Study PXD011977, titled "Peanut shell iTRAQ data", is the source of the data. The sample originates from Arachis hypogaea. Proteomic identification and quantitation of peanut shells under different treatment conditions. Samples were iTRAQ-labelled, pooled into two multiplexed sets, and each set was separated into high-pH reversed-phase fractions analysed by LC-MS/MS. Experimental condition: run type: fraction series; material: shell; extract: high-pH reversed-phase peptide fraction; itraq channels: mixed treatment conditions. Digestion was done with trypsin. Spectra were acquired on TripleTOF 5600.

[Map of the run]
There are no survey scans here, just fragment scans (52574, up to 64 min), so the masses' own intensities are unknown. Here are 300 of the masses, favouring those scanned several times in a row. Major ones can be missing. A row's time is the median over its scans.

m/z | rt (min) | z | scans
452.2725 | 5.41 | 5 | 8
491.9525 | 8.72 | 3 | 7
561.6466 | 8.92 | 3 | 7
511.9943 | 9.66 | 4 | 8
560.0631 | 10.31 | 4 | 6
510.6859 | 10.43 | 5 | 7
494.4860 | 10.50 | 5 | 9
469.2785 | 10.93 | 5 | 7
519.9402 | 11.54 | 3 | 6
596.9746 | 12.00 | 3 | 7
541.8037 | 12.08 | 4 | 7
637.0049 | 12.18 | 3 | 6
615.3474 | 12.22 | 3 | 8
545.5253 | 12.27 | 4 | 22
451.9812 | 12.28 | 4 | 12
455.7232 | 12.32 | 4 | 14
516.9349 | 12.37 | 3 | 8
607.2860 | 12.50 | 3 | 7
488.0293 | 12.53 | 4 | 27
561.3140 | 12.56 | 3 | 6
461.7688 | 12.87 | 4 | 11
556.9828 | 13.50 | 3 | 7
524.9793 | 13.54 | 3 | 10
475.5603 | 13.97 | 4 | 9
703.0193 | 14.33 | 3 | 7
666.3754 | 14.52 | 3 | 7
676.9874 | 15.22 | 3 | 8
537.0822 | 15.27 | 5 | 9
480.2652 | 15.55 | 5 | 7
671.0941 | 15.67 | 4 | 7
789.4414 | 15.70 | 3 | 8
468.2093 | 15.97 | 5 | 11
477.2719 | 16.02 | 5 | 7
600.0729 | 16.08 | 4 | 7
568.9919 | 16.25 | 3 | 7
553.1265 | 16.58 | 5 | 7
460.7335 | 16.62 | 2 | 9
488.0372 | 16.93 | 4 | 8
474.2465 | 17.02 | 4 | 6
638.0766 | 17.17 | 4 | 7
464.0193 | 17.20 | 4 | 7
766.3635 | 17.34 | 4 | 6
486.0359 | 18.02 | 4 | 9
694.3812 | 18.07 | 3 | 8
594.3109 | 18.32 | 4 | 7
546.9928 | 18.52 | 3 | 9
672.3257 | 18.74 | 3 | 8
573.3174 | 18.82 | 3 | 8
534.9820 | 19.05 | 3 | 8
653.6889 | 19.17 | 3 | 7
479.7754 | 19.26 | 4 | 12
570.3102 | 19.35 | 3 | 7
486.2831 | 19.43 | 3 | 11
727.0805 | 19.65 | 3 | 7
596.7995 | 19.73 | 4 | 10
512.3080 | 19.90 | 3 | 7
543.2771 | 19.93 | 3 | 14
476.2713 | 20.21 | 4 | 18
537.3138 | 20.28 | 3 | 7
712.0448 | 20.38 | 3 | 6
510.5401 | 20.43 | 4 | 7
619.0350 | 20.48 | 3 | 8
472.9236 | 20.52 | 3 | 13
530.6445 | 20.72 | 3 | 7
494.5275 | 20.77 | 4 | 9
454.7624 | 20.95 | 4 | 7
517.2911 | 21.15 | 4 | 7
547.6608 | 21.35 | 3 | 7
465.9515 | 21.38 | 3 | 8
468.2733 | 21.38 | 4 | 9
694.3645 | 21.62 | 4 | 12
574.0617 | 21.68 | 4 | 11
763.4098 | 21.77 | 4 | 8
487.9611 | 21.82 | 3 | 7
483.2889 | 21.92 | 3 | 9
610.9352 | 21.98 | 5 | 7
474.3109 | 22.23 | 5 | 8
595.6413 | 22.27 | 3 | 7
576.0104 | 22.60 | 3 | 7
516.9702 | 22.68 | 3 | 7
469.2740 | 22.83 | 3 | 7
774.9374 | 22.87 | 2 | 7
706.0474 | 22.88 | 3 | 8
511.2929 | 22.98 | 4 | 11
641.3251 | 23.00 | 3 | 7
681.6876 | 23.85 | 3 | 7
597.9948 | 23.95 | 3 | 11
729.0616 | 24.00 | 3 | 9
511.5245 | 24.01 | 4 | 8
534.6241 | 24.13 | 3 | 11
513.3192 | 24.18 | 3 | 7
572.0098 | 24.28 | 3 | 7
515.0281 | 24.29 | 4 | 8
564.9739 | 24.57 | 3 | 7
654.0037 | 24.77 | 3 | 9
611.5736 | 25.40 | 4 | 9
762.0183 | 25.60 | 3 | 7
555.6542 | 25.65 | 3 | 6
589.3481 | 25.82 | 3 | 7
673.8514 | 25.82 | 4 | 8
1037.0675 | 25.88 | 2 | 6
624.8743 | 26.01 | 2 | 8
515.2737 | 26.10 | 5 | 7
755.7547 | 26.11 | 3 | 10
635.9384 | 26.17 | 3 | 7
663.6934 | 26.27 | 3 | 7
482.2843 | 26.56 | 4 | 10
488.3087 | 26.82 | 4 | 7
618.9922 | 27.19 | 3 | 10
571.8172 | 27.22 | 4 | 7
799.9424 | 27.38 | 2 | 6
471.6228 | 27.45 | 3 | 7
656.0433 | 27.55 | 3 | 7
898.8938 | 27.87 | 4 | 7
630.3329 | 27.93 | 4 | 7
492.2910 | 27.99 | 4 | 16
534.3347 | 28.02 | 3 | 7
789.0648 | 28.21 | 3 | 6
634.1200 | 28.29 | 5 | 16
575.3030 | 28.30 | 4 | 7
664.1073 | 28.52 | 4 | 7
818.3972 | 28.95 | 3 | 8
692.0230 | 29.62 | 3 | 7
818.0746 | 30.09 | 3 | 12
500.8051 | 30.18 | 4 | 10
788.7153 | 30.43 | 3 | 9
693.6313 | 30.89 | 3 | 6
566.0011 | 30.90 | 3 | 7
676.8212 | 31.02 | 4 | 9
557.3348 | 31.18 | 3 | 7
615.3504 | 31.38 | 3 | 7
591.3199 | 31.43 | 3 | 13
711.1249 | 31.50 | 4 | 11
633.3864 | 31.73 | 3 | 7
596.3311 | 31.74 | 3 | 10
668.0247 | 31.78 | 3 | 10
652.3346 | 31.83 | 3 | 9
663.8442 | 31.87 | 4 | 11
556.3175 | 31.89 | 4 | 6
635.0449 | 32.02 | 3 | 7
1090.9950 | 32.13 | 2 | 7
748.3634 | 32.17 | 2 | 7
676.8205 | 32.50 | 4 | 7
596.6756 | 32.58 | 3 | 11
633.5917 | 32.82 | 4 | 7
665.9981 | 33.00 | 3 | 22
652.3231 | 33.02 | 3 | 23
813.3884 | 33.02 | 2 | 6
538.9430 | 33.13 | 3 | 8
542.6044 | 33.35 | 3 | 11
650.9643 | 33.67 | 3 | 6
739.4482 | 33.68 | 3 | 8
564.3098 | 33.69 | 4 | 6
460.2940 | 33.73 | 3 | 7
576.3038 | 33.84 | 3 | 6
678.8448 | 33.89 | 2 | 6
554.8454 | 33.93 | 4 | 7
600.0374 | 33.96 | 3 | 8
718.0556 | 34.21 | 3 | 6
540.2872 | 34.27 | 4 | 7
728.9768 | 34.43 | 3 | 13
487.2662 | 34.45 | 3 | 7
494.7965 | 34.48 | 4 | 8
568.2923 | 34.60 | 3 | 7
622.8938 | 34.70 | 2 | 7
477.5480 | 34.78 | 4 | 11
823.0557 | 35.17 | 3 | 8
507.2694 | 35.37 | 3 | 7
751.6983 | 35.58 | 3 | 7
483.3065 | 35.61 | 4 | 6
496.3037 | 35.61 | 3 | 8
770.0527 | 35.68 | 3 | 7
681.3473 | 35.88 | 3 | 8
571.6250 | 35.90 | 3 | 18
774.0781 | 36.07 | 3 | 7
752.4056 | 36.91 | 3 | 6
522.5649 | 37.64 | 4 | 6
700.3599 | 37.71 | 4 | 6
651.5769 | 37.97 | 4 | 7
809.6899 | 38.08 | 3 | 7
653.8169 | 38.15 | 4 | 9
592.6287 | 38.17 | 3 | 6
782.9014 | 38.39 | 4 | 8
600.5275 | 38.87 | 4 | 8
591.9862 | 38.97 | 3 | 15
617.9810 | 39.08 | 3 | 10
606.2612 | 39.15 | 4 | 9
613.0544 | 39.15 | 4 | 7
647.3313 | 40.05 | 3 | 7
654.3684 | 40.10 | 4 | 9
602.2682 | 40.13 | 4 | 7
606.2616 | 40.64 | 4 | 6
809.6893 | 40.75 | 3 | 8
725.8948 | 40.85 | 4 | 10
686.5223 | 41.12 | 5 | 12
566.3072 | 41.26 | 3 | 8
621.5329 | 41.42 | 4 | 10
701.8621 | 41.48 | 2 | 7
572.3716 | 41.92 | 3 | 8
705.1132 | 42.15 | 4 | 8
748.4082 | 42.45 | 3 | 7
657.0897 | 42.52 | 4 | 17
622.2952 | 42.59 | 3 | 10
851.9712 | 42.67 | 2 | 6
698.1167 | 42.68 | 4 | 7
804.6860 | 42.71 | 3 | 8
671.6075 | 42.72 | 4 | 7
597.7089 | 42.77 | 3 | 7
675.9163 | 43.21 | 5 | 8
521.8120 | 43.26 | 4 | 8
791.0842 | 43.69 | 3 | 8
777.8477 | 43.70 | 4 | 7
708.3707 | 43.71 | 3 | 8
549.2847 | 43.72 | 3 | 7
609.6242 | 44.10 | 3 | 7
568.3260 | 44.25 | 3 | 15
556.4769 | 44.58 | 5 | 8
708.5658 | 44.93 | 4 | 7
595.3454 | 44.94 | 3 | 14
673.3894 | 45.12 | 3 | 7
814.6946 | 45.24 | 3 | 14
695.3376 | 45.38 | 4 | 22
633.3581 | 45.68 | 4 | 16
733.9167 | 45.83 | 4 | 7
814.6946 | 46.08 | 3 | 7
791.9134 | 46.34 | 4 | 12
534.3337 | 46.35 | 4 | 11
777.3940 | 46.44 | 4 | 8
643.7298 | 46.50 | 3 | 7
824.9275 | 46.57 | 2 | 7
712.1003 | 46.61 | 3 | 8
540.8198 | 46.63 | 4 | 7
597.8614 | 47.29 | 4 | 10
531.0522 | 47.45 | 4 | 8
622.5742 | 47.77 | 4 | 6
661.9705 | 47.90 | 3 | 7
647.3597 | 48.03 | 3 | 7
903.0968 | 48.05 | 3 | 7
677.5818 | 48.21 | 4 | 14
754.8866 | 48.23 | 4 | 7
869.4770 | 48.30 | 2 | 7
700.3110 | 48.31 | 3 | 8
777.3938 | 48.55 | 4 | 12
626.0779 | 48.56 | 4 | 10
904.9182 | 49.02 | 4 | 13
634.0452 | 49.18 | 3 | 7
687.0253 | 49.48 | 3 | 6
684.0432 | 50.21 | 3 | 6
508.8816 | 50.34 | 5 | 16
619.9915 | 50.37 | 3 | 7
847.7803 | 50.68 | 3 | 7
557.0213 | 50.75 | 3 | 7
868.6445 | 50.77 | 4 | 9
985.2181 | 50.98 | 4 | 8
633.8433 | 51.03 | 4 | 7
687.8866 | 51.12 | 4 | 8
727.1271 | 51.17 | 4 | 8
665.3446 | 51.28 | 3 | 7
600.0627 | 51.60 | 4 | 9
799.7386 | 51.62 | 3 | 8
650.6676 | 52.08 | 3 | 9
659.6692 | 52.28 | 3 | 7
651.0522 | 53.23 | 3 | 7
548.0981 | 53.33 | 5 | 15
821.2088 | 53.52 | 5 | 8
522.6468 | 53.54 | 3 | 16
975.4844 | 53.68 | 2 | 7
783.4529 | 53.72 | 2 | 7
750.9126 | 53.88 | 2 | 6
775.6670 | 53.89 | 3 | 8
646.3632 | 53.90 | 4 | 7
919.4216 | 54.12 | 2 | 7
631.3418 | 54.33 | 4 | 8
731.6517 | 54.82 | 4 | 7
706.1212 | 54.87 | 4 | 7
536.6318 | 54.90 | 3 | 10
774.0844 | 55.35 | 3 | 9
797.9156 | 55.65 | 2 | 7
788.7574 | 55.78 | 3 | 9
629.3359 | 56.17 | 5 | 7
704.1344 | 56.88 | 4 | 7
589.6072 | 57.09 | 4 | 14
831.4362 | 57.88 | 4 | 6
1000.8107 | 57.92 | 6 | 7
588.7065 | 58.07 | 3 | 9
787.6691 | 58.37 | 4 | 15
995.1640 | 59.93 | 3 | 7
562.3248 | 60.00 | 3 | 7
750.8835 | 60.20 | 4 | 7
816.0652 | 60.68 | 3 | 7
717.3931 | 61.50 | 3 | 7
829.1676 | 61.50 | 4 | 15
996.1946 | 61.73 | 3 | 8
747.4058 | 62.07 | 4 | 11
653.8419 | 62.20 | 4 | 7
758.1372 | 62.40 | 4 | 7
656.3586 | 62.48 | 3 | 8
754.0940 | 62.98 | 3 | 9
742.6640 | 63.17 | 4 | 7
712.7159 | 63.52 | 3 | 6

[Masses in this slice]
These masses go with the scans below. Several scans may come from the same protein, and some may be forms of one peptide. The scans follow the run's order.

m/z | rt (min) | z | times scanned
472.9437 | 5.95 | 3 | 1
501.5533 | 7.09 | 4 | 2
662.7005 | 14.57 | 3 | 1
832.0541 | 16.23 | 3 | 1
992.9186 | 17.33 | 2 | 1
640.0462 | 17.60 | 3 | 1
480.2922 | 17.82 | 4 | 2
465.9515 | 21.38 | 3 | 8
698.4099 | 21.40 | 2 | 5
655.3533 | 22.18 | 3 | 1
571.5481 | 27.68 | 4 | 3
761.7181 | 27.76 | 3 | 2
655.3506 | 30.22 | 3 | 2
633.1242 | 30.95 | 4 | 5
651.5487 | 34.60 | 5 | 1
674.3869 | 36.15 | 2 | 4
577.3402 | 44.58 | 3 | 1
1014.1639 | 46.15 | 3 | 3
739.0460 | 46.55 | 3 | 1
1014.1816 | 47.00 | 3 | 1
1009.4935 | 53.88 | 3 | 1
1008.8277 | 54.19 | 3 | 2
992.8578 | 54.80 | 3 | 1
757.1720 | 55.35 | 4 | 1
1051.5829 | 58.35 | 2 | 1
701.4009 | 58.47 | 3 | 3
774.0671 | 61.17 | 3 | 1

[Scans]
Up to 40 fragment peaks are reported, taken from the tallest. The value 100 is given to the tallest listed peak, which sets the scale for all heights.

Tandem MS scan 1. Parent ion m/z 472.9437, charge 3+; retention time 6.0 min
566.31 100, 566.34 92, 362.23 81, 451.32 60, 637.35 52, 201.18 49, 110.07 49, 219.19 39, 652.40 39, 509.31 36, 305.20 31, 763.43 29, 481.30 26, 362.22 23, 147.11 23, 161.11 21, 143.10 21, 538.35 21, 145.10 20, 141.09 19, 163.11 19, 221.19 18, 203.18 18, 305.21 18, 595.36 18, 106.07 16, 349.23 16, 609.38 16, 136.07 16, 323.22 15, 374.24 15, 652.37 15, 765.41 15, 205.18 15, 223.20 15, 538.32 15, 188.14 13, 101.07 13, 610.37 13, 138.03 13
Potential peptides:
* [+304.2054]-GFGAQGGSK[+304.2054], secure
Protein: Nitrogen regulatory protein P-II (Ahy_B06g080742, A0A444YIU5)
Interpreted peaks: b(1)+ = 362.23, y(1)+ = 451.32, a(2)+ = 481.30, b(2)+ = 509.31, y(2)+ = 538.35, b(3)+ = 566.34, y(3)+ = 595.36, b(4)+ = 637.35, y(4)+ = 652.40, y(5)-NH3+ = 763.43, b(5)+ = 765.41

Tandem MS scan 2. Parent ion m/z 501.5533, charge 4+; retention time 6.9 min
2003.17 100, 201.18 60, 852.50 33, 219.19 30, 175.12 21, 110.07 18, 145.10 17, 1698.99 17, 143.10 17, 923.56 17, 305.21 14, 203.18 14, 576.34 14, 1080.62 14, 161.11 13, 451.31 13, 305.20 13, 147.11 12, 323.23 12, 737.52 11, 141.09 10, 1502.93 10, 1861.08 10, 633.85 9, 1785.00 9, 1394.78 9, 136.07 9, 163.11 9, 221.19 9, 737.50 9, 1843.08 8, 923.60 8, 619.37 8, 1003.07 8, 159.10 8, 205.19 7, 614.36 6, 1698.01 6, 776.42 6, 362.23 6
Potential peptides:
* [+304.2054]-K[+304.2054]ADIDMNK[+304.2054]R, secure
Protein: 40S ribosomal protein S18 (Ahy_A09g041659, A0A445BDE3)
Interpreted peaks: y(1)+ = 175.12, intact tag = 305.21, b(5)++ = 576.34, y(8)++ = 633.85, b(1)+ = 737.52, y(4)+ = 852.50, b(3)+ = 923.56, y(6)+ = 1080.62, precursor+ = 2003.17

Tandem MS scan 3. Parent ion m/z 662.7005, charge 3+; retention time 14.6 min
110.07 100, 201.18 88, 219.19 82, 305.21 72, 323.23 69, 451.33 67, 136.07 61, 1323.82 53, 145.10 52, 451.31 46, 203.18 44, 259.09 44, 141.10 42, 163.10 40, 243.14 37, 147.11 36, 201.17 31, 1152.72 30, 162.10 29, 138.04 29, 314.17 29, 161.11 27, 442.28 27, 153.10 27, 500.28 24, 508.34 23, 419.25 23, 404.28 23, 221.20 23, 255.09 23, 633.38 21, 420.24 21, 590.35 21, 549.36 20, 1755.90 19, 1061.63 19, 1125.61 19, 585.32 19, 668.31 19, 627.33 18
Potential peptides: none found

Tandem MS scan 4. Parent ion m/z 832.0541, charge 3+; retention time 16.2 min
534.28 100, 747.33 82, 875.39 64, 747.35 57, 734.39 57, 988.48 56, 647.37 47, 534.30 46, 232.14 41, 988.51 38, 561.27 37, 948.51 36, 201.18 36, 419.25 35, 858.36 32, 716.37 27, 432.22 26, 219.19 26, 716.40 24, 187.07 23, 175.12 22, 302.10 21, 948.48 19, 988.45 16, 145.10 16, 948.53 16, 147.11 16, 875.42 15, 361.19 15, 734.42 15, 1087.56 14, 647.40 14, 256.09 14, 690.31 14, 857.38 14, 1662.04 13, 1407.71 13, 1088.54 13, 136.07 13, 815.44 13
Potential peptides:
* [+304.2054]-NDISVDTGN[+0.9840]GEVIQGEEAEGR, favoured
* [+304.2054]-NDISVDTGNGEVIQGEEAEGR at M+1, outside chance
Protein: U1-type domain-containing protein (Ahy_A01g001680, A0A445EPC5)
Interpreted peaks (first sequence): y(1)+ = 175.12, internal GE = 187.07, y(2)+ = 232.14, internal N[+0.9840]GE = 302.10, y(3)+ = 361.19, b(1)+ = 419.25, y(4)+ = 432.22, b(2)+ = 534.28, y(5)+ = 561.27, b(3)+ = 647.37, y(6)+ = 690.31, b(4)+ = 734.39, y(7)+ = 747.33, b(5)-H2O+ = 815.44, y(8)-H2O+ = 857.38, y(8)-NH3+ = 858.36, y(8)+ = 875.39, b(6)+ = 948.51, y(9)+ = 988.48, y(10)+ = 1087.56, b(8)-H2O+ = 1088.54

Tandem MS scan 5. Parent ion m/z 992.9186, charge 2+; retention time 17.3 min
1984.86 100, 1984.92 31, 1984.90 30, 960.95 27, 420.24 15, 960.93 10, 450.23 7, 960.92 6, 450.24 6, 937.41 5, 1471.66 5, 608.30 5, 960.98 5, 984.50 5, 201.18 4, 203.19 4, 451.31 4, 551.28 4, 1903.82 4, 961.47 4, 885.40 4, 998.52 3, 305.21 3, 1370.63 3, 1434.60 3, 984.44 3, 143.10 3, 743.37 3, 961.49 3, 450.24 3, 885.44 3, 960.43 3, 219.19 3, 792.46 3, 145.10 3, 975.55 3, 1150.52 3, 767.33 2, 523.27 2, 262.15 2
Potential peptides:
* [+304.2054]-DMGYNVSM[+15.9949]MADSTSR, probable
Protein: V-type proton ATPase catalytic subunit A (Ahy_A04g021649, A0A445DLJ6)
Interpreted peaks: y(2)+ = 262.15, b(1)+ = 420.24, y(4)+ = 450.23, b(2)+ = 551.28, b(3)+ = 608.30, y(7)+ = 767.33, b(5)+ = 885.40, precursor-CH4SO++ = 960.93, precursor-NH3++ = 984.44, y(13)+ = 1434.60, precursor+ = 1984.86

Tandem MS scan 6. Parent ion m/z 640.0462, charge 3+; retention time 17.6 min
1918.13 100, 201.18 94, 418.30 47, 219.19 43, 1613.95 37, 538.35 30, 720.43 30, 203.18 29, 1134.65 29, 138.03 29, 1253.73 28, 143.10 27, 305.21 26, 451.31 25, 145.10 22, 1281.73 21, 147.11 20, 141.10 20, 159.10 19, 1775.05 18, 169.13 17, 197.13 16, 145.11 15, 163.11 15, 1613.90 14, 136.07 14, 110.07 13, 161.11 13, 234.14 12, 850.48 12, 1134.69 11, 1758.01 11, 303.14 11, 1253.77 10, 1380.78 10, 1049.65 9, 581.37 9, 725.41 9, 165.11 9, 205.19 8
Potential peptides:
* [+304.2054]-LYRPGSVGFVSK[+304.2054], secure
Protein: ATP citrate synthase (Ahy_B01g055527, A0A445AWL1)
Interpreted peaks: Y immonium = 136.07, b(1)+ = 418.30, y(1)+ = 451.31, y(2)+ = 538.35, b(2)+ = 581.37, b(3)-NH3+ = 720.43, b(11)-H2O++ = 725.41, b(8)+ = 1134.65, a(9)+ = 1253.73, b(9)+ = 1281.73, b(10)+ = 1380.78, precursor+ = 1918.13

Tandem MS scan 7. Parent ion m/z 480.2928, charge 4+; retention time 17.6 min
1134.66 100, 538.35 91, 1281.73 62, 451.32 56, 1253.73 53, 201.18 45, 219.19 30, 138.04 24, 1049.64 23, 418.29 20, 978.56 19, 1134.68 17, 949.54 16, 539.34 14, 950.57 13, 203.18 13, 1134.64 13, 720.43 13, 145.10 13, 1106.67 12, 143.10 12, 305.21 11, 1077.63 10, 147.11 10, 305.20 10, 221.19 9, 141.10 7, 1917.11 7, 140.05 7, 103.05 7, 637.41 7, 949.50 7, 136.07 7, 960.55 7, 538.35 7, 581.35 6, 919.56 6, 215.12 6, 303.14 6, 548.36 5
The same neutral mass as scan 6, at another charge and at about the same time. Shared peaks include that scan's b(1)+, b(2)+, b(8)+, b(9)+, y(1)+ and y(2)+.
Potential peptides:
* [+304.2054]-LYRPGSVGFVSK[+304.2054], secure
Protein: ATP citrate synthase (Ahy_B01g055527, A0A445AWL1)
Interpreted peaks: Y immonium = 136.07, intact tag = 305.21, b(1)+ = 418.29, y(1)+ = 451.32, y(2)+ = 538.35, b(2)+ = 581.35, y(3)+ = 637.41, b(3)-NH3+ = 720.43, a(6)+ = 950.57, b(6)-H2O+ = 960.55, b(6)+ = 978.56, a(7)+ = 1049.64, b(7)+ = 1077.63, b(8)+ = 1134.66, a(9)+ = 1253.73, b(9)+ = 1281.73

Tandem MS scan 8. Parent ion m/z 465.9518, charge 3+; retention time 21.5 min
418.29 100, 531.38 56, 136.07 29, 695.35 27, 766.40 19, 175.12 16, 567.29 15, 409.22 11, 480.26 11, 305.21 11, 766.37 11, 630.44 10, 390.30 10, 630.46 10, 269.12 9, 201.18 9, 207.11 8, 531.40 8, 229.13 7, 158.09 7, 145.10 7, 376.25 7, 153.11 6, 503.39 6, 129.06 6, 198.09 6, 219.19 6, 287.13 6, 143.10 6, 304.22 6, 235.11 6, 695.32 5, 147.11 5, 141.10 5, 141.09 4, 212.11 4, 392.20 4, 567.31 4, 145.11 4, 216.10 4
Potential peptides:
* [+304.2054]-LIVAGASAYAR, secure
Protein: Serine hydroxymethyltransferase (Ahy_Scaffold1g107467, A0A444WW04)
Interpreted peaks: internal AG = 129.06, Y immonium = 136.07, y(1)-NH3+ = 158.09, y(1)+ = 175.12, internal GAS-H2O = 198.09, internal AY-CO = 207.11, internal GAS = 216.10, y(2)-NH3+ = 229.13, internal AY = 235.11, internal AGAS = 287.13, a(1)+ = 390.30, y(3)-NH3+ = 392.20, y(3)+ = 409.22, b(1)+ = 418.29, y(4)+ = 480.26, a(2)+ = 503.39, b(2)+ = 531.38, y(5)+ = 567.29, b(3)+ = 630.44, y(7)+ = 695.35

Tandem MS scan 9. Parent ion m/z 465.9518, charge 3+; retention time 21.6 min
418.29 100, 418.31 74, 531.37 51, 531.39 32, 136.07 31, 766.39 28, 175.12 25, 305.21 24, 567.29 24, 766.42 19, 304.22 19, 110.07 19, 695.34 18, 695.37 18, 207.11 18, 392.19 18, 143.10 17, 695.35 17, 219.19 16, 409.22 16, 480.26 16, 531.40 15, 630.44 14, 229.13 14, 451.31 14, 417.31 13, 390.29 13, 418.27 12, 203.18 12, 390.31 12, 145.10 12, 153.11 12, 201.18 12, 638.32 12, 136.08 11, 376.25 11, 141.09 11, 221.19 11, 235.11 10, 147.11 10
Same precursor as scan 8 and at about the same time. Recurring here: scan 8's b(1)+, b(2)+, b(3)+, y(1)+, y(3)+, y(4)+, y(5)+ and y(7)+.
Potential peptides:
* [+304.2054]-LIVAGASAYAR, secure
Protein: Serine hydroxymethyltransferase (Ahy_Scaffold1g107467, A0A444WW04)
Interpreted peaks: y(1)+ = 175.12, y(2)-NH3+ = 229.13, intact tag = 305.21, a(1)+ = 390.31, y(3)-NH3+ = 392.19, y(3)+ = 409.22, b(1)+ = 418.29, y(4)+ = 480.26, b(2)+ = 531.39, y(5)+ = 567.29, b(3)+ = 630.44, y(6)+ = 638.32, y(7)+ = 695.35, y(8)+ = 766.39

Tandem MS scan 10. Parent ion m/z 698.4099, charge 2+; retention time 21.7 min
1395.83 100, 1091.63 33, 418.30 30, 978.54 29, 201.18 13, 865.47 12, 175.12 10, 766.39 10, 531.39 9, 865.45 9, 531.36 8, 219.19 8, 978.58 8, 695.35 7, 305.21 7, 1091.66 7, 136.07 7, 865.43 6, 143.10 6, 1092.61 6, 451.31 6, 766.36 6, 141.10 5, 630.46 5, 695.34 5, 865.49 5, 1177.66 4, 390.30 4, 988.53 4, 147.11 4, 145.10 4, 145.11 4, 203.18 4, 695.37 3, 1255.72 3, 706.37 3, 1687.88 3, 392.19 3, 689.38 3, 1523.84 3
The same neutral mass as scan 8, at another charge and at about the same time. Recurring here: that scan's b(1)+, b(2)+, y(1)+ and y(7)+.
Potential peptides:
* [+304.2054]-LIVAGASAYAR, secure
Protein: Serine hydroxymethyltransferase (Ahy_Scaffold1g107467, A0A444WW04)
Interpreted peaks: Y immonium = 136.07, y(1)+ = 175.12, a(1)+ = 390.30, y(3)-NH3+ = 392.19, b(1)+ = 418.30, b(2)+ = 531.39, b(3)+ = 630.46, y(7)+ = 695.35, y(8)+ = 766.39, y(9)+ = 865.45, y(10)+ = 978.54, precursor+ = 1395.83

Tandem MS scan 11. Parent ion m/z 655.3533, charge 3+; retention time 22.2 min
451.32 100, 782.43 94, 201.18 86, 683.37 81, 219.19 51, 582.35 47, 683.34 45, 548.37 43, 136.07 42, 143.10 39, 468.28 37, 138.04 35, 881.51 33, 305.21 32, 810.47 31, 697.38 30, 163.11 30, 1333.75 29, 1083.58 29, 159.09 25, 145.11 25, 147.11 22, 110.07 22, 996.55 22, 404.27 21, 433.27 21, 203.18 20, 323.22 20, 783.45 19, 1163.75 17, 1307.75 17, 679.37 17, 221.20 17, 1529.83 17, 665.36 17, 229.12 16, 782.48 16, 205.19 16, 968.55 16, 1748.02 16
Potential peptides:
* [+304.2054]-YSQVVSN[+0.9840]ALDMK[+304.2054], favoured
* [+304.2054]-YSQVVSNALDMK[+304.2054] at M+1, outside chance
Protein: 40S ribosomal protein S18 (Ahy_A09g041659, A0A445BDE3)
Interpreted peaks (first sequence): Y immonium = 136.07, y(1)+ = 451.32, b(1)+ = 468.28, y(2)+ = 582.35, b(3)-H2O+ = 665.36, y(3)-H2O+ = 679.37, b(3)+ = 683.37, y(3)+ = 697.38, b(4)+ = 782.43, y(4)+ = 810.47, b(5)+ = 881.51, b(6)+ = 968.55, y(6)+ = 996.55, b(7)+ = 1083.58

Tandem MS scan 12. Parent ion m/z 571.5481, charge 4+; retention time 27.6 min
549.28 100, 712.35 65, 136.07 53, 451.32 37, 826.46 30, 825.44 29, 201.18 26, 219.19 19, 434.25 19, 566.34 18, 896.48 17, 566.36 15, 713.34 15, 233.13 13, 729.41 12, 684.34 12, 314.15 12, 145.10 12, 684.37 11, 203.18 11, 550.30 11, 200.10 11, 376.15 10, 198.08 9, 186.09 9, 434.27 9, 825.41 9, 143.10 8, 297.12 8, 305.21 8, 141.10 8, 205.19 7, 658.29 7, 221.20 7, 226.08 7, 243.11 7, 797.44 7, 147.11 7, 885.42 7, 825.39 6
Potential peptides:
* [+304.2054]-EDYLAQNAFTPYDK[+304.2054], secure
Protein: V-type proton ATPase catalytic subunit A (Ahy_A04g021649, A0A445DLJ6)
Interpreted peaks: Y immonium = 136.07, internal NA = 186.09, internal AQ = 200.10, intact tag = 305.21, internal AQN = 314.15, internal PYD = 376.15, b(1)+ = 434.25, y(1)+ = 451.32, b(2)+ = 549.28, y(2)+ = 566.34, a(3)+ = 684.34, b(3)+ = 712.35, y(3)+ = 729.41, a(4)+ = 797.44, b(4)+ = 825.44, y(4)+ = 826.46, b(5)+ = 896.48

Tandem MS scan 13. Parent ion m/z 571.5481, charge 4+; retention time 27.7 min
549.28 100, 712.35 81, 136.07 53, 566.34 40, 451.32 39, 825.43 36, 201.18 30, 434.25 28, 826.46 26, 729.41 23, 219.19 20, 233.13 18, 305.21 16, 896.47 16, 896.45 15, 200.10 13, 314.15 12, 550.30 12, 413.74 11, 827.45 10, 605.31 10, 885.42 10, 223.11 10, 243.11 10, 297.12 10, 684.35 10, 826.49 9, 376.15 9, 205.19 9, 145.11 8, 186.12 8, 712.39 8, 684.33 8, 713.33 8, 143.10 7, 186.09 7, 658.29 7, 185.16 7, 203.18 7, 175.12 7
The same precursor as scan 12 and at about the same time. The peaks in common include that scan's b(2)+, b(3)+, b(4)+, b(5)+, y(1)+, y(2)+, y(3)+ and y(4)+.
Potential peptides:
* [+304.2054]-EDYLAQNAFTPYDK[+304.2054], secure
Protein: V-type proton ATPase catalytic subunit A (Ahy_A04g021649, A0A445DLJ6)
Interpreted peaks: Y immonium = 136.07, internal NA = 186.09, internal AQ = 200.10, internal QN = 243.11, intact tag = 305.21, internal AQN = 314.15, internal PYD = 376.15, y(4)++ = 413.74, b(1)+ = 434.25, y(1)+ = 451.32, b(2)+ = 549.28, y(2)+ = 566.34, a(3)+ = 684.35, b(3)+ = 712.35, y(3)-NH3+ = 712.39, y(3)+ = 729.41, b(4)+ = 825.43, y(4)+ = 826.46, b(5)+ = 896.47

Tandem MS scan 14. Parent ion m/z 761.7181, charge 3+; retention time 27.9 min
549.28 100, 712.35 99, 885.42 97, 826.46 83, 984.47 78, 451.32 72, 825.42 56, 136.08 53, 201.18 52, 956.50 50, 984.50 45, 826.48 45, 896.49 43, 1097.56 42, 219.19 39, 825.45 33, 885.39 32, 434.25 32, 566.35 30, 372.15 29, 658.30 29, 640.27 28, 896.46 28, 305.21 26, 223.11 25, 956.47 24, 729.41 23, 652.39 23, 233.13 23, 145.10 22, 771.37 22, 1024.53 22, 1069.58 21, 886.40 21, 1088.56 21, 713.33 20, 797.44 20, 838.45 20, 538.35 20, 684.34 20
The same neutral mass as scan 12, in a different charge state and at about the same time. The peaks in common include that scan's b(2)+, b(3)+, b(4)+, b(5)+, y(1)+, y(2)+, y(3)+ and y(4)+.
Potential peptides:
* [+304.2054]-EDYLAQNAFTPYDK[+304.2054], secure
Protein: V-type proton ATPase catalytic subunit A (Ahy_A04g021649, A0A445DLJ6)
Interpreted peaks: Y immonium = 136.08, b(1)+ = 434.25, y(1)+ = 451.32, b(2)+ = 549.28, y(2)+ = 566.35, a(3)+ = 684.34, b(3)+ = 712.35, y(3)+ = 729.41, a(4)+ = 797.44, b(4)+ = 825.42, y(4)+ = 826.46, b(5)+ = 896.46, b(6)+ = 1024.53

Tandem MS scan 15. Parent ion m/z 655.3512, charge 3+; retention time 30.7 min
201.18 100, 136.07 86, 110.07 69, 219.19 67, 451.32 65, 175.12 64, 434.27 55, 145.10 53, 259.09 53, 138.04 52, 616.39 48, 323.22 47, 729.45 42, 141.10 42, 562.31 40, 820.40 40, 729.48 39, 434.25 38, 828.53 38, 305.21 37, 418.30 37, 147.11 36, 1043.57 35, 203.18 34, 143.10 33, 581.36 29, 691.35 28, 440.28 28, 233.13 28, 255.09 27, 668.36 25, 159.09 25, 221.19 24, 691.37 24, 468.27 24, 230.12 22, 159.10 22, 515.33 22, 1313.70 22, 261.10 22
Potential peptides:
* [+304.2054]-EQEETSQVLTQVLR, secure
Protein: Uncharacterized protein (Ahy_B05g079200, A0A444Z977)
Interpreted peaks: y(1)+ = 175.12, intact tag = 305.21, b(1)+ = 434.25, y(4)+ = 515.33, b(2)+ = 562.31, y(5)+ = 616.39, b(3)+ = 691.35, y(6)+ = 729.45, b(4)+ = 820.40, y(7)+ = 828.53

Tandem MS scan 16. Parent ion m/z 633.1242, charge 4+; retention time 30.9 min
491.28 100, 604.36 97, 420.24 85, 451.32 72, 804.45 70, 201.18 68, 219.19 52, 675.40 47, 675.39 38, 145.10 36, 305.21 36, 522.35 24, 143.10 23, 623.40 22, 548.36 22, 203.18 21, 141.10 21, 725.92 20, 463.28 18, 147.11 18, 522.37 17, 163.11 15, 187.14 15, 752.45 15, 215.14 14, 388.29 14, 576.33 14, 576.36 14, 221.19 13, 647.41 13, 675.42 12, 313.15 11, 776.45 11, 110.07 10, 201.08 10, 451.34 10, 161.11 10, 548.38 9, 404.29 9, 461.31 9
Potential peptides:
* [+304.2054]-DALAEVDK[+304.2054]ITLETAK[+304.2054], secure
Protein: V-type proton ATPase catalytic subunit A (Ahy_A04g021649, A0A445DLJ6)
Interpreted peaks: internal IT-CO = 187.14, internal AE = 201.08, internal IT = 215.14, intact tag = 305.21, b(1)+ = 420.24, y(1)+ = 451.32, a(2)+ = 463.28, b(2)+ = 491.28, y(2)+ = 522.35, a(3)+ = 576.36, b(3)+ = 604.36, y(3)+ = 623.40, a(4)+ = 647.41, b(4)+ = 675.40, b(8)++ = 725.92, y(4)+ = 752.45, b(5)+ = 804.45

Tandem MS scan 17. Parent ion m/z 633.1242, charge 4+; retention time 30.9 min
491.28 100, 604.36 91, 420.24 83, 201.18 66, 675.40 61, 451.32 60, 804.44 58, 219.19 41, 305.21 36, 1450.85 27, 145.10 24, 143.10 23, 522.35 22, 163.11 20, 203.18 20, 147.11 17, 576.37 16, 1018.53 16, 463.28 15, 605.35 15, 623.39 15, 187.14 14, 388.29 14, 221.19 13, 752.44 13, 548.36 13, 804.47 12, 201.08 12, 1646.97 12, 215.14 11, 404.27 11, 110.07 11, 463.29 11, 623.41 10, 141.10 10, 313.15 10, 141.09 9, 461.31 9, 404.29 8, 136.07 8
Same precursor as scan 16 and at about the same time. The peaks in common include that scan's b(2)+, b(3)+, b(4)+, b(5)+, y(1)+, y(2)+, y(3)+ and y(4)+.
Potential peptides:
* [+304.2054]-DALAEVDK[+304.2054]ITLETAK[+304.2054], secure
Protein: V-type proton ATPase catalytic subunit A (Ahy_A04g021649, A0A445DLJ6)
Interpreted peaks: internal AE = 201.08, b(1)+ = 420.24, y(1)+ = 451.32, a(2)+ = 463.28, b(2)+ = 491.28, y(2)+ = 522.35, a(3)+ = 576.37, b(3)+ = 604.36, y(3)+ = 623.39, b(4)+ = 675.40, y(4)+ = 752.44, b(5)+ = 804.44, b(7)+ = 1018.53, b(8)+ = 1450.85, b(10)-H2O+ = 1646.97

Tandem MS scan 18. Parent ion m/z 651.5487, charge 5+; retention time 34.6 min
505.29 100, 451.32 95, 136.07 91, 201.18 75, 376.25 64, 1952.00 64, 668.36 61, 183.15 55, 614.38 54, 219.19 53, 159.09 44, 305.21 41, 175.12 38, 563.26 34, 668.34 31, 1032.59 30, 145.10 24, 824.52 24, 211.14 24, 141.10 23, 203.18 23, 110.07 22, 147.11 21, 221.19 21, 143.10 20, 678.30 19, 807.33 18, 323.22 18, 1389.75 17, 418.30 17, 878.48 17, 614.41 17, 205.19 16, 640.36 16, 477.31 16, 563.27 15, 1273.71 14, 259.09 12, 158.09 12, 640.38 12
Potential peptides:
* [+304.2054]-AEYPIFDK[+304.2054]VDVN[+0.9840]GNDAAPLYK[+304.2054] at M+1, uncertain
* [+304.2054]-AEYPIFDK[+304.2054]VDVN[+0.9840]GN[+0.9840]DAAPLYK[+304.2054], outside chance
* [+304.2054]-AEYPIFDK[+304.2054]VDVNGN[+0.9840]DAAPLYK[+304.2054] at M+1, outside chance
Protein: Glutathione peroxidase (Ahy_B03g064099, A0A444ZYV6)
Interpreted peaks (first sequence): Y immonium = 136.07, intact tag = 305.21, b(1)+ = 376.25, y(1)+ = 451.32, a(2)+ = 477.31, b(2)+ = 505.29, y(2)+ = 614.38, a(3)+ = 640.36, b(3)+ = 668.36, y(4)+ = 824.52, b(5)+ = 878.48

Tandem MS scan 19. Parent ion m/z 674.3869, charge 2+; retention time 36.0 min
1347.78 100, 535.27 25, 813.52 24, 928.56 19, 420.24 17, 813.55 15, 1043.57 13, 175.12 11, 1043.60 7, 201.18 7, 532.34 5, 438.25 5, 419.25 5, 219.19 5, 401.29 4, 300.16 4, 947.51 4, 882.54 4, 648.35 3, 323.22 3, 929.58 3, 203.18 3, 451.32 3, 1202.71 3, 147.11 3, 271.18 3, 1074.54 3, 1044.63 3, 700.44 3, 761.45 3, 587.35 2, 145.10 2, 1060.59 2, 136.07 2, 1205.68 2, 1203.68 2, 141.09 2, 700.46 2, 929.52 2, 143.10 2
Potential peptides:
* [+304.2054]-DN[+0.9840]LIGEIIR, secure
Protein: V-type proton ATPase catalytic subunit A (Ahy_A04g021649, A0A445DLJ6)
Interpreted peaks: y(1)+ = 175.12, y(2)-NH3+ = 271.18, internal IGE = 300.16, y(3)+ = 401.29, b(1)+ = 420.24, b(2)+ = 535.27, y(5)+ = 587.35, b(3)+ = 648.35, y(6)+ = 700.44, y(7)+ = 813.52, y(8)+ = 928.56, b(6)+ = 947.51, b(7)-NH3+ = 1043.57, b(7)+ = 1060.59, precursor+ = 1347.78

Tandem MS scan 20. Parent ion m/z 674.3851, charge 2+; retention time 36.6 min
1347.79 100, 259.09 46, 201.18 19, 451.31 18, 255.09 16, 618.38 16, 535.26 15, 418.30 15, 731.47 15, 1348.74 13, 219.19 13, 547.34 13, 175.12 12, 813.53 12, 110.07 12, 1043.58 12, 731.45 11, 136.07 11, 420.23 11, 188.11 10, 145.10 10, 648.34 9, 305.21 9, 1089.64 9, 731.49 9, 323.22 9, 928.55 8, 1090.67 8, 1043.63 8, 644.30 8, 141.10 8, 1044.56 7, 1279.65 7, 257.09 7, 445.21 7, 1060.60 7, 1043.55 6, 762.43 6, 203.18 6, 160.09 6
Potential peptides:
* [+304.2054]-DDNRRVIR, outside chance
* [+304.2054]-DN[+0.9840]LIGEIIR, outside chance
Interpreted peaks (first sequence): y(1)+ = 175.12, b(1)+ = 420.23, b(2)+ = 535.26, y(6)+ = 813.53, y(7)+ = 928.55, b(6)-NH3+ = 1043.55, b(6)+ = 1060.60

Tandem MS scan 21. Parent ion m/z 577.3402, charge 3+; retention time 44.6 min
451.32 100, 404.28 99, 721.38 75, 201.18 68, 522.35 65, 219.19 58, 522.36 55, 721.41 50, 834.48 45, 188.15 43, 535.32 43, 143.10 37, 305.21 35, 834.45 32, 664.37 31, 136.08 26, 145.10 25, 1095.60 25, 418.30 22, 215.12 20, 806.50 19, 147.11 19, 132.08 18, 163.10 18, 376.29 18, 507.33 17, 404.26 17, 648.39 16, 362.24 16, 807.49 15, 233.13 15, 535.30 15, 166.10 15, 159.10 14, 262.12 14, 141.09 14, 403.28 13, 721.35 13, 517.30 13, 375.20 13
Potential peptides:
* [+304.2054]-VMEGLFNLAK[+304.2054], secure
Protein: Serine hydroxymethyltransferase (Ahy_Scaffold1g107467, A0A444WW04)
Interpreted peaks: intact tag = 305.21, internal LFN = 375.20, a(1)+ = 376.29, b(1)+ = 404.28, y(1)+ = 451.32, a(2)+ = 507.33, y(2)+ = 522.36, b(2)+ = 535.32, b(3)+ = 664.37, b(4)+ = 721.38, b(5)+ = 834.48, b(7)+ = 1095.60

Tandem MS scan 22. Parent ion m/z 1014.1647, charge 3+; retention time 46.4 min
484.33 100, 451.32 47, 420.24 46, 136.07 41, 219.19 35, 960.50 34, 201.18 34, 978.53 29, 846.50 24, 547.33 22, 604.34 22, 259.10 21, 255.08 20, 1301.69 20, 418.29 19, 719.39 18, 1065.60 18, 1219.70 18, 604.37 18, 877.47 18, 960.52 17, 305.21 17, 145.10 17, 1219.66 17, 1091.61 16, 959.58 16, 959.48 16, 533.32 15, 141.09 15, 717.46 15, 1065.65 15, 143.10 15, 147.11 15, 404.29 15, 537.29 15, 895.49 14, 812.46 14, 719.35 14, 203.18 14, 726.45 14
Potential peptides:
* [+304.2054]-LEGDSATIQVYEETAGLM[+15.9949]VNDPVLR, probable
Protein: V-type proton ATPase catalytic subunit A (Ahy_A04g021649, A0A445DLJ6)
Interpreted peaks: Y immonium = 136.07, b(1)+ = 418.29, y(4)+ = 484.33, b(2)+ = 547.33, b(3)+ = 604.37, b(4)+ = 719.39, y(7)+ = 812.46, b(6)+ = 877.47, y(8)+ = 959.48, b(7)-H2O+ = 960.50, y(10)-CH4SO+ = 1065.60, b(8)+ = 1091.61, b(9)+ = 1219.66, y(12)+ = 1301.69

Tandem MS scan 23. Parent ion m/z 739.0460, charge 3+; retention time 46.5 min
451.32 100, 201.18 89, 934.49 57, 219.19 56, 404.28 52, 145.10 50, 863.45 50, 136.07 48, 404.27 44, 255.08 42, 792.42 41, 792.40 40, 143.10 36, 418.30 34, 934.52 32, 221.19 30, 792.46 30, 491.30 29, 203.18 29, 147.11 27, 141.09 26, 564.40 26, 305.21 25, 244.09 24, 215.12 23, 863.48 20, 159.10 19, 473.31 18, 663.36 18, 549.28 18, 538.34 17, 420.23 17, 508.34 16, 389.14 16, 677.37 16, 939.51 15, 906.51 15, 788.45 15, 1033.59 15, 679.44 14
Potential peptides:
* [+304.2054]-VSWDAAVQDMEDLK[+304.2054], secure
Protein: Serine hydroxymethyltransferase (Ahy_Scaffold1g107467, A0A444WW04)
Interpreted peaks: internal SWD = 389.14, b(1)+ = 404.28, y(1)+ = 451.32, y(2)+ = 564.40, b(4)+ = 792.42, b(5)+ = 863.45, b(6)+ = 934.49, y(5)+ = 939.51

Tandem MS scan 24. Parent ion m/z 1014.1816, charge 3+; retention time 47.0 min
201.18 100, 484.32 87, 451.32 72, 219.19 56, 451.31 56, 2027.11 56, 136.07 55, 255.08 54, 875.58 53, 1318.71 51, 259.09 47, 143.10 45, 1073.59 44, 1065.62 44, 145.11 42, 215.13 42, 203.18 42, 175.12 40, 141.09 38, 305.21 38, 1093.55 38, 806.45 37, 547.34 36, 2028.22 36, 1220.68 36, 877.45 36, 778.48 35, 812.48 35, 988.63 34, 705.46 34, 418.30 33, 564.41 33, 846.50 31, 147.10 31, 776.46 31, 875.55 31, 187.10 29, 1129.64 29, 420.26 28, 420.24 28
Same precursor as scan 22. Recurring here: that scan's b(1)+, b(2)+, b(6)+ and y(4)+.
Potential peptides:
* [+304.2054]-LEGDSATIQVYEETAGLM[+15.9949]VNDPVLR, probable
Protein: V-type proton ATPase catalytic subunit A (Ahy_A04g021649, A0A445DLJ6)
Interpreted peaks: y(1)+ = 175.12, b(1)+ = 418.30, y(4)+ = 484.32, b(2)+ = 547.34, b(6)+ = 877.45, b(8)-H2O+ = 1073.59, b(10)+ = 1318.71

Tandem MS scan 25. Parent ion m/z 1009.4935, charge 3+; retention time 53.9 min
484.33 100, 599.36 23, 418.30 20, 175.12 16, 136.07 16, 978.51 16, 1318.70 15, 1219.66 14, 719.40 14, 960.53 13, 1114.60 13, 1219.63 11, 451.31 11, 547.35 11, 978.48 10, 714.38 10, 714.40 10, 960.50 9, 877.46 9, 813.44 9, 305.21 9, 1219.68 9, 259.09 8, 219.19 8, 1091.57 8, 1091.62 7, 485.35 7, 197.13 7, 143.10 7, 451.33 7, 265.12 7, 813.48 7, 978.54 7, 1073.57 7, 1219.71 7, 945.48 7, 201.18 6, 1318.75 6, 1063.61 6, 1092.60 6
Potential peptides:
* [+304.2054]-LEGDSATIQVYEETAGLMVN[+0.9840]DPVLR at M+1, probable
Protein: V-type proton ATPase catalytic subunit A (Ahy_A04g021649, A0A445DLJ6)
Interpreted peaks: y(1)+ = 175.12, internal EE = 259.09, b(1)+ = 418.30, y(4)+ = 484.33, y(5)+ = 599.36, y(6)+ = 714.38, b(4)+ = 719.40, y(7)+ = 813.44, b(6)+ = 877.46, b(7)-H2O+ = 960.50, b(7)+ = 978.51, b(8)-H2O+ = 1073.57, b(8)+ = 1091.57, y(10)+ = 1114.60, b(9)+ = 1219.66, b(10)+ = 1318.70

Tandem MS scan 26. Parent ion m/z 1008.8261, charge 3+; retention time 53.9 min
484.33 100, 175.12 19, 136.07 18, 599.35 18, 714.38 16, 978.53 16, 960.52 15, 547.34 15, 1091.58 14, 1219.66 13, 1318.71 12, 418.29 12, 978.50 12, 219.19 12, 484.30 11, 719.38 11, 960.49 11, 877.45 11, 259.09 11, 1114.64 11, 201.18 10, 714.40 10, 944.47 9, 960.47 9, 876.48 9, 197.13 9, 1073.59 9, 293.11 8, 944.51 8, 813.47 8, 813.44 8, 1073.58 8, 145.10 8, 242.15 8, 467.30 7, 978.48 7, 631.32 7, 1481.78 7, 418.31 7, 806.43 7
Against scan 22, this peptide measures about 16.02 Da lighter. The peaks in common include scan 22's b(1)+, b(2)+, b(4)+, b(6)+, b(8)+, b(9)+ and y(4)+.
Potential peptides:
* [+304.2054]-LEGDSATIQVYEETAGLMVNDPVLR, secure
Protein: V-type proton ATPase catalytic subunit A (Ahy_A04g021649, A0A445DLJ6)
Interpreted peaks: internal PV = 197.13, internal IQ = 242.15, internal EE = 259.09, internal YE = 293.11, b(1)+ = 418.29, y(4)-NH3+ = 467.30, y(4)+ = 484.33, b(2)+ = 547.34, y(5)+ = 599.35, b(4)+ = 719.38, b(5)+ = 806.43, b(6)+ = 877.45, b(7)-H2O+ = 960.49, b(7)+ = 978.50, b(8)-H2O+ = 1073.58, b(8)+ = 1091.58, b(9)+ = 1219.66, b(10)+ = 1318.71, b(11)+ = 1481.78

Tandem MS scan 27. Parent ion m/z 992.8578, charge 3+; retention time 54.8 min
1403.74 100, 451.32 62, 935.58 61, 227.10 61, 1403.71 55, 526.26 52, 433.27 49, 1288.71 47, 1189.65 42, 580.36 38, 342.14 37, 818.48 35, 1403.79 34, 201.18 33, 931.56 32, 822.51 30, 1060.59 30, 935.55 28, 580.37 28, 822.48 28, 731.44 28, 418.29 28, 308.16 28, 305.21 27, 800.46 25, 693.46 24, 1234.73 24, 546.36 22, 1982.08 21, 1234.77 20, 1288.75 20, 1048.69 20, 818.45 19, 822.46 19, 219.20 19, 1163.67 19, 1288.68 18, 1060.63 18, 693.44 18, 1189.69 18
Potential peptides:
* [+304.2054]-QLNASLEEVDPEIADIIELEK[+304.2054], secure
Protein: Serine hydroxymethyltransferase (Ahy_Scaffold1g107467, A0A444WW04)
Interpreted peaks: b(1)+ = 433.27, y(1)+ = 451.32, b(2)+ = 546.36, y(2)+ = 580.36, y(3)+ = 693.44, b(4)+ = 731.44, b(5)-H2O+ = 800.46, y(4)+ = 822.48, b(6)+ = 931.56, y(5)+ = 935.58, b(7)+ = 1060.59, y(7)+ = 1163.67, b(8)+ = 1189.65, y(8)+ = 1234.73, b(9)+ = 1288.71, b(10)+ = 1403.74

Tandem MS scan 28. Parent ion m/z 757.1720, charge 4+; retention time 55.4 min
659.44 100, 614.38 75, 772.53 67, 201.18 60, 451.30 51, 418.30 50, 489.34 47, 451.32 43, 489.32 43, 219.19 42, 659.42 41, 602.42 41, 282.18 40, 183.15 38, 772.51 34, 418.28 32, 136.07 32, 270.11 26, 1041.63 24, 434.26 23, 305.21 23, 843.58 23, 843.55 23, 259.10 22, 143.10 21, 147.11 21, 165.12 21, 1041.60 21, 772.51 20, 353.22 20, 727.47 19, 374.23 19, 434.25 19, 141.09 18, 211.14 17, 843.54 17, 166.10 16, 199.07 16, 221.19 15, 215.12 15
Potential peptides:
* [+304.2054]-LALGLAESVSQSTPIAAAANELYK[+304.2054], probable
Protein: Glyoxylate/succinic semialdehyde reductase (Ahy_A08g038966, A0A445BUV7)
Interpreted peaks: Y immonium = 136.07, internal PIA = 282.18, b(1)+ = 418.30, y(1)+ = 451.32, b(2)+ = 489.34, b(3)+ = 602.42, y(2)+ = 614.38, b(4)+ = 659.44, y(3)+ = 727.47, b(5)+ = 772.53, b(6)+ = 843.55, y(6)+ = 1041.60, b(8)-H2O+ = 1041.63

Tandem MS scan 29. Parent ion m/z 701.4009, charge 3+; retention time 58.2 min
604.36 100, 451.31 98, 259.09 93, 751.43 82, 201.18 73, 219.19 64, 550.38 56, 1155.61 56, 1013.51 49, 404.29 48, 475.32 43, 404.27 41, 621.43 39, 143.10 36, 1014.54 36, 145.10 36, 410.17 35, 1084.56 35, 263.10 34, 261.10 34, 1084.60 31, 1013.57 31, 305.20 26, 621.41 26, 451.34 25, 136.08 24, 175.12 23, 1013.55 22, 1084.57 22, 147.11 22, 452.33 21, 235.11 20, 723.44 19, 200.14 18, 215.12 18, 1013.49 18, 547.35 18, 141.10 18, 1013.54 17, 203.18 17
Potential peptides:
* [+304.2054]-VAEFFDAAVNLAVK[+304.2054], secure
Protein: Serine hydroxymethyltransferase (Ahy_Scaffold1g107467, A0A444WW04)
Interpreted peaks: y(1)+ = 451.31, b(2)+ = 475.32, y(2)+ = 550.38, b(3)+ = 604.36, y(3)+ = 621.43, b(4)+ = 751.43, b(6)+ = 1013.51, b(7)+ = 1084.56, b(8)+ = 1155.61

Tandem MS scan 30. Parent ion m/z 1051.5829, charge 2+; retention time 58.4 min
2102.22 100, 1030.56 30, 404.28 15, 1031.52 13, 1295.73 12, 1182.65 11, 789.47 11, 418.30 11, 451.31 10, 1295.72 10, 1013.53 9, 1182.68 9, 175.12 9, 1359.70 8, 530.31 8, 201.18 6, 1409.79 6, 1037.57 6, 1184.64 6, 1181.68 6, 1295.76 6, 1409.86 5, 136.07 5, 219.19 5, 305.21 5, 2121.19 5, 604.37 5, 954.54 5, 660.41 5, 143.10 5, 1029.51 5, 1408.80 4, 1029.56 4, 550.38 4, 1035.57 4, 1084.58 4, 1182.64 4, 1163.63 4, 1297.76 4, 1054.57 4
The same neutral mass as scan 29, at another charge and at about the same time. The peaks in common include scan 29's b(6)+, b(7)+, y(1)+ and y(2)+.
Potential peptides:
* [+304.2054]-VAEFFDAAVNLAVK[+304.2054], probable
Protein: Serine hydroxymethyltransferase (Ahy_Scaffold1g107467, A0A444WW04)
Interpreted peaks: b(1)+ = 404.28, y(1)+ = 451.31, y(2)+ = 550.38, b(3)+ = 604.37, b(6)+ = 1013.53, b(7)+ = 1084.58, precursor+ = 2102.22

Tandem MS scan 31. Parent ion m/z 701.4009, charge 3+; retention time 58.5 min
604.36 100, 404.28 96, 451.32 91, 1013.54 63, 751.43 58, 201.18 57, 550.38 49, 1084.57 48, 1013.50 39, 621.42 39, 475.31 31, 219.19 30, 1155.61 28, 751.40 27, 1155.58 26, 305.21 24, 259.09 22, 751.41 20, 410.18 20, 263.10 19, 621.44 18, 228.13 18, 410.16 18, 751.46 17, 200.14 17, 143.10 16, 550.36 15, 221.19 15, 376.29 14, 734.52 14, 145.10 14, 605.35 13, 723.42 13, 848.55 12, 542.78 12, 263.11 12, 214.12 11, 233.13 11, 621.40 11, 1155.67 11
Same precursor as scan 29 and at about the same time. Shared peaks include scan 29's b(2)+, b(3)+, b(4)+, b(7)+, b(8)+, y(1)+, y(2)+ and y(3)+.
Potential peptides:
* [+304.2054]-VAEFFDAAVNLAVK[+304.2054], secure
Protein: Serine hydroxymethyltransferase (Ahy_Scaffold1g107467, A0A444WW04)
Interpreted peaks: internal VN = 214.12, a(1)+ = 376.29, b(1)+ = 404.28, y(1)+ = 451.32, b(2)+ = 475.31, y(2)+ = 550.38, b(3)+ = 604.36, y(3)+ = 621.42, y(4)+ = 734.52, b(4)+ = 751.43, y(5)+ = 848.55, b(6)+ = 1013.54, b(7)+ = 1084.57, b(8)+ = 1155.61

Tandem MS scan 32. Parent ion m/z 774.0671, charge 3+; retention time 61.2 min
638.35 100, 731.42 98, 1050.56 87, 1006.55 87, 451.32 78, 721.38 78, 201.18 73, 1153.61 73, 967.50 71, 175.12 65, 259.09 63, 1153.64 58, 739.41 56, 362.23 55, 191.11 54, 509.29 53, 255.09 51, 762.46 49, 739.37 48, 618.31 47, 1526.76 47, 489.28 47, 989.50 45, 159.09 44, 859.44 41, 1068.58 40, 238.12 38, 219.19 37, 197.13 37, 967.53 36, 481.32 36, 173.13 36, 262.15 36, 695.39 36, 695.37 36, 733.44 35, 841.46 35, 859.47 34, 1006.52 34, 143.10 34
Potential peptides:
* [+304.2054]-GFETLDTVFFQLENLSR, secure
Protein: Pentacotripeptide-repeat region of PRORP domain-containing protein (Ahy_A05g024234, A0A445D5P2)
Interpreted peaks: y(1)+ = 175.12, y(2)+ = 262.15, b(1)+ = 362.23, a(2)+ = 481.32, y(4)+ = 489.28, b(2)+ = 509.29, y(5)+ = 618.31, b(3)+ = 638.35, b(4)-H2O+ = 721.38, b(4)+ = 739.37, y(7)-H2O+ = 841.46, y(7)+ = 859.47, b(6)+ = 967.50, y(8)-NH3+ = 989.50, y(8)+ = 1006.52, b(7)-H2O+ = 1050.56, y(9)+ = 1153.61

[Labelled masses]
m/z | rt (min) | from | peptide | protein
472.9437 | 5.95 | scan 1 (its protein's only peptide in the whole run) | [+304.2054]-GFGAQGGSK[+304.2054] | Nitrogen regulatory protein P-II (A0A444YIU5) (rests on one peptide)
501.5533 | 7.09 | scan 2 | [+304.2054]-K[+304.2054]ADIDMNK[+304.2054]R | 40S ribosomal protein S18 (A0A445BDE3)
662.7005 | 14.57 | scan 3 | unknown | -
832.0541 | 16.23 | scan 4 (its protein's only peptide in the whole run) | [+304.2054]-NDISVDTGN[+0.9840]GEVIQGEEAEGR (uncertain) | U1-type domain-containing protein (A0A445EPC5) (rests on one peptide)
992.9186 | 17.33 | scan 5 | [+304.2054]-DMGYNVSM[+15.9949]MADSTSR | V-type proton ATPase catalytic subunit A (A0A445DLJ6)
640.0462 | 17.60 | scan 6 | [+304.2054]-LYRPGSVGFVSK[+304.2054] | ATP citrate synthase (A0A445AWL1)
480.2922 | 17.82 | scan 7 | [+304.2054]-LYRPGSVGFVSK[+304.2054] | ATP citrate synthase (A0A445AWL1)
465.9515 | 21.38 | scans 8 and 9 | [+304.2054]-LIVAGASAYAR | Serine hydroxymethyltransferase (A0A444WW04)
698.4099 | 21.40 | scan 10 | [+304.2054]-LIVAGASAYAR | Serine hydroxymethyltransferase (A0A444WW04)
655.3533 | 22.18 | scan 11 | [+304.2054]-YSQVVSN[+0.9840]ALDMK[+304.2054] (uncertain) | 40S ribosomal protein S18 (A0A445BDE3)
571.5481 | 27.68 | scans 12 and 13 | [+304.2054]-EDYLAQNAFTPYDK[+304.2054] | V-type proton ATPase catalytic subunit A (A0A445DLJ6)
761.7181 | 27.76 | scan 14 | [+304.2054]-EDYLAQNAFTPYDK[+304.2054] | V-type proton ATPase catalytic subunit A (A0A445DLJ6)
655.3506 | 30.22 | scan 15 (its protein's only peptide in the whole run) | [+304.2054]-EQEETSQVLTQVLR | Uncharacterized protein (A0A444Z977) (rests on one peptide)
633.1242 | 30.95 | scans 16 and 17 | [+304.2054]-DALAEVDK[+304.2054]ITLETAK[+304.2054] | V-type proton ATPase catalytic subunit A (A0A445DLJ6)
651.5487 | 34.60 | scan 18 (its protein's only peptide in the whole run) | [+304.2054]-AEYPIFDK[+304.2054]VDVN[+0.9840]GNDAAPLYK[+304.2054] at M+1 (uncertain) | Glutathione peroxidase (A0A444ZYV6) (rests on one peptide)
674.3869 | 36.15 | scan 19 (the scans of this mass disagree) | [+304.2054]-DN[+0.9840]LIGEIIR | V-type proton ATPase catalytic subunit A (A0A445DLJ6)
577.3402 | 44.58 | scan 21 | [+304.2054]-VMEGLFNLAK[+304.2054] | Serine hydroxymethyltransferase (A0A444WW04)
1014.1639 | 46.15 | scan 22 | [+304.2054]-LEGDSATIQVYEETAGLM[+15.9949]VNDPVLR | V-type proton ATPase catalytic subunit A (A0A445DLJ6)
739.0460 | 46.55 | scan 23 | [+304.2054]-VSWDAAVQDMEDLK[+304.2054] | Serine hydroxymethyltransferase (A0A444WW04)
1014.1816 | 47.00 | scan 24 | [+304.2054]-LEGDSATIQVYEETAGLM[+15.9949]VNDPVLR | V-type proton ATPase catalytic subunit A (A0A445DLJ6)
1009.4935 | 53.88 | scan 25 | [+304.2054]-LEGDSATIQVYEETAGLMVN[+0.9840]DPVLR at M+1 | V-type proton ATPase catalytic subunit A (A0A445DLJ6)
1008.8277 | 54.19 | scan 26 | [+304.2054]-LEGDSATIQVYEETAGLMVNDPVLR | V-type proton ATPase catalytic subunit A (A0A445DLJ6)
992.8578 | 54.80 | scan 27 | [+304.2054]-QLNASLEEVDPEIADIIELEK[+304.2054] | Serine hydroxymethyltransferase (A0A444WW04)
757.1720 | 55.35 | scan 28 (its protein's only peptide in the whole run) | [+304.2054]-LALGLAESVSQSTPIAAAANELYK[+304.2054] | Glyoxylate/succinic semialdehyde reductase (A0A445BUV7) (rests on one peptide)
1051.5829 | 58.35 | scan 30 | [+304.2054]-VAEFFDAAVNLAVK[+304.2054] | Serine hydroxymethyltransferase (A0A444WW04)
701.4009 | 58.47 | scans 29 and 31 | [+304.2054]-VAEFFDAAVNLAVK[+304.2054] | Serine hydroxymethyltransferase (A0A444WW04)
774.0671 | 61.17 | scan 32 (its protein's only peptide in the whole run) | [+304.2054]-GFETLDTVFFQLENLSR | Pentacotripeptide-repeat region of PRORP domain-containing protein (A0A445D5P2) (rests on one peptide)

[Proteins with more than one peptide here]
- Scans 2 and 11: 2 peptides of 40S ribosomal protein S18 (Ahy_A09g041659, A0A445BDE3). These scans cover residues 57-65 and 105-116 of its 161 residues.
- Scans 5, 12, 13, 14, 16, 17, 19, 22, 24, 25 and 26: 5 peptides of V-type proton ATPase catalytic subunit A (Ahy_A04g021649, A0A445DLJ6). These scans cover residues 135-168, 426-440, 586-600 and 604-617 of its 707 residues.
- Scans 8, 9, 10, 21, 23, 27, 29, 30 and 31: 5 peptides of Serine hydroxymethyltransferase (Ahy_Scaffold1g107467, A0A444WW04). These scans cover residues 44-64, 220-230, 443-456, 841-854 and 901-910 of its 1232 residues.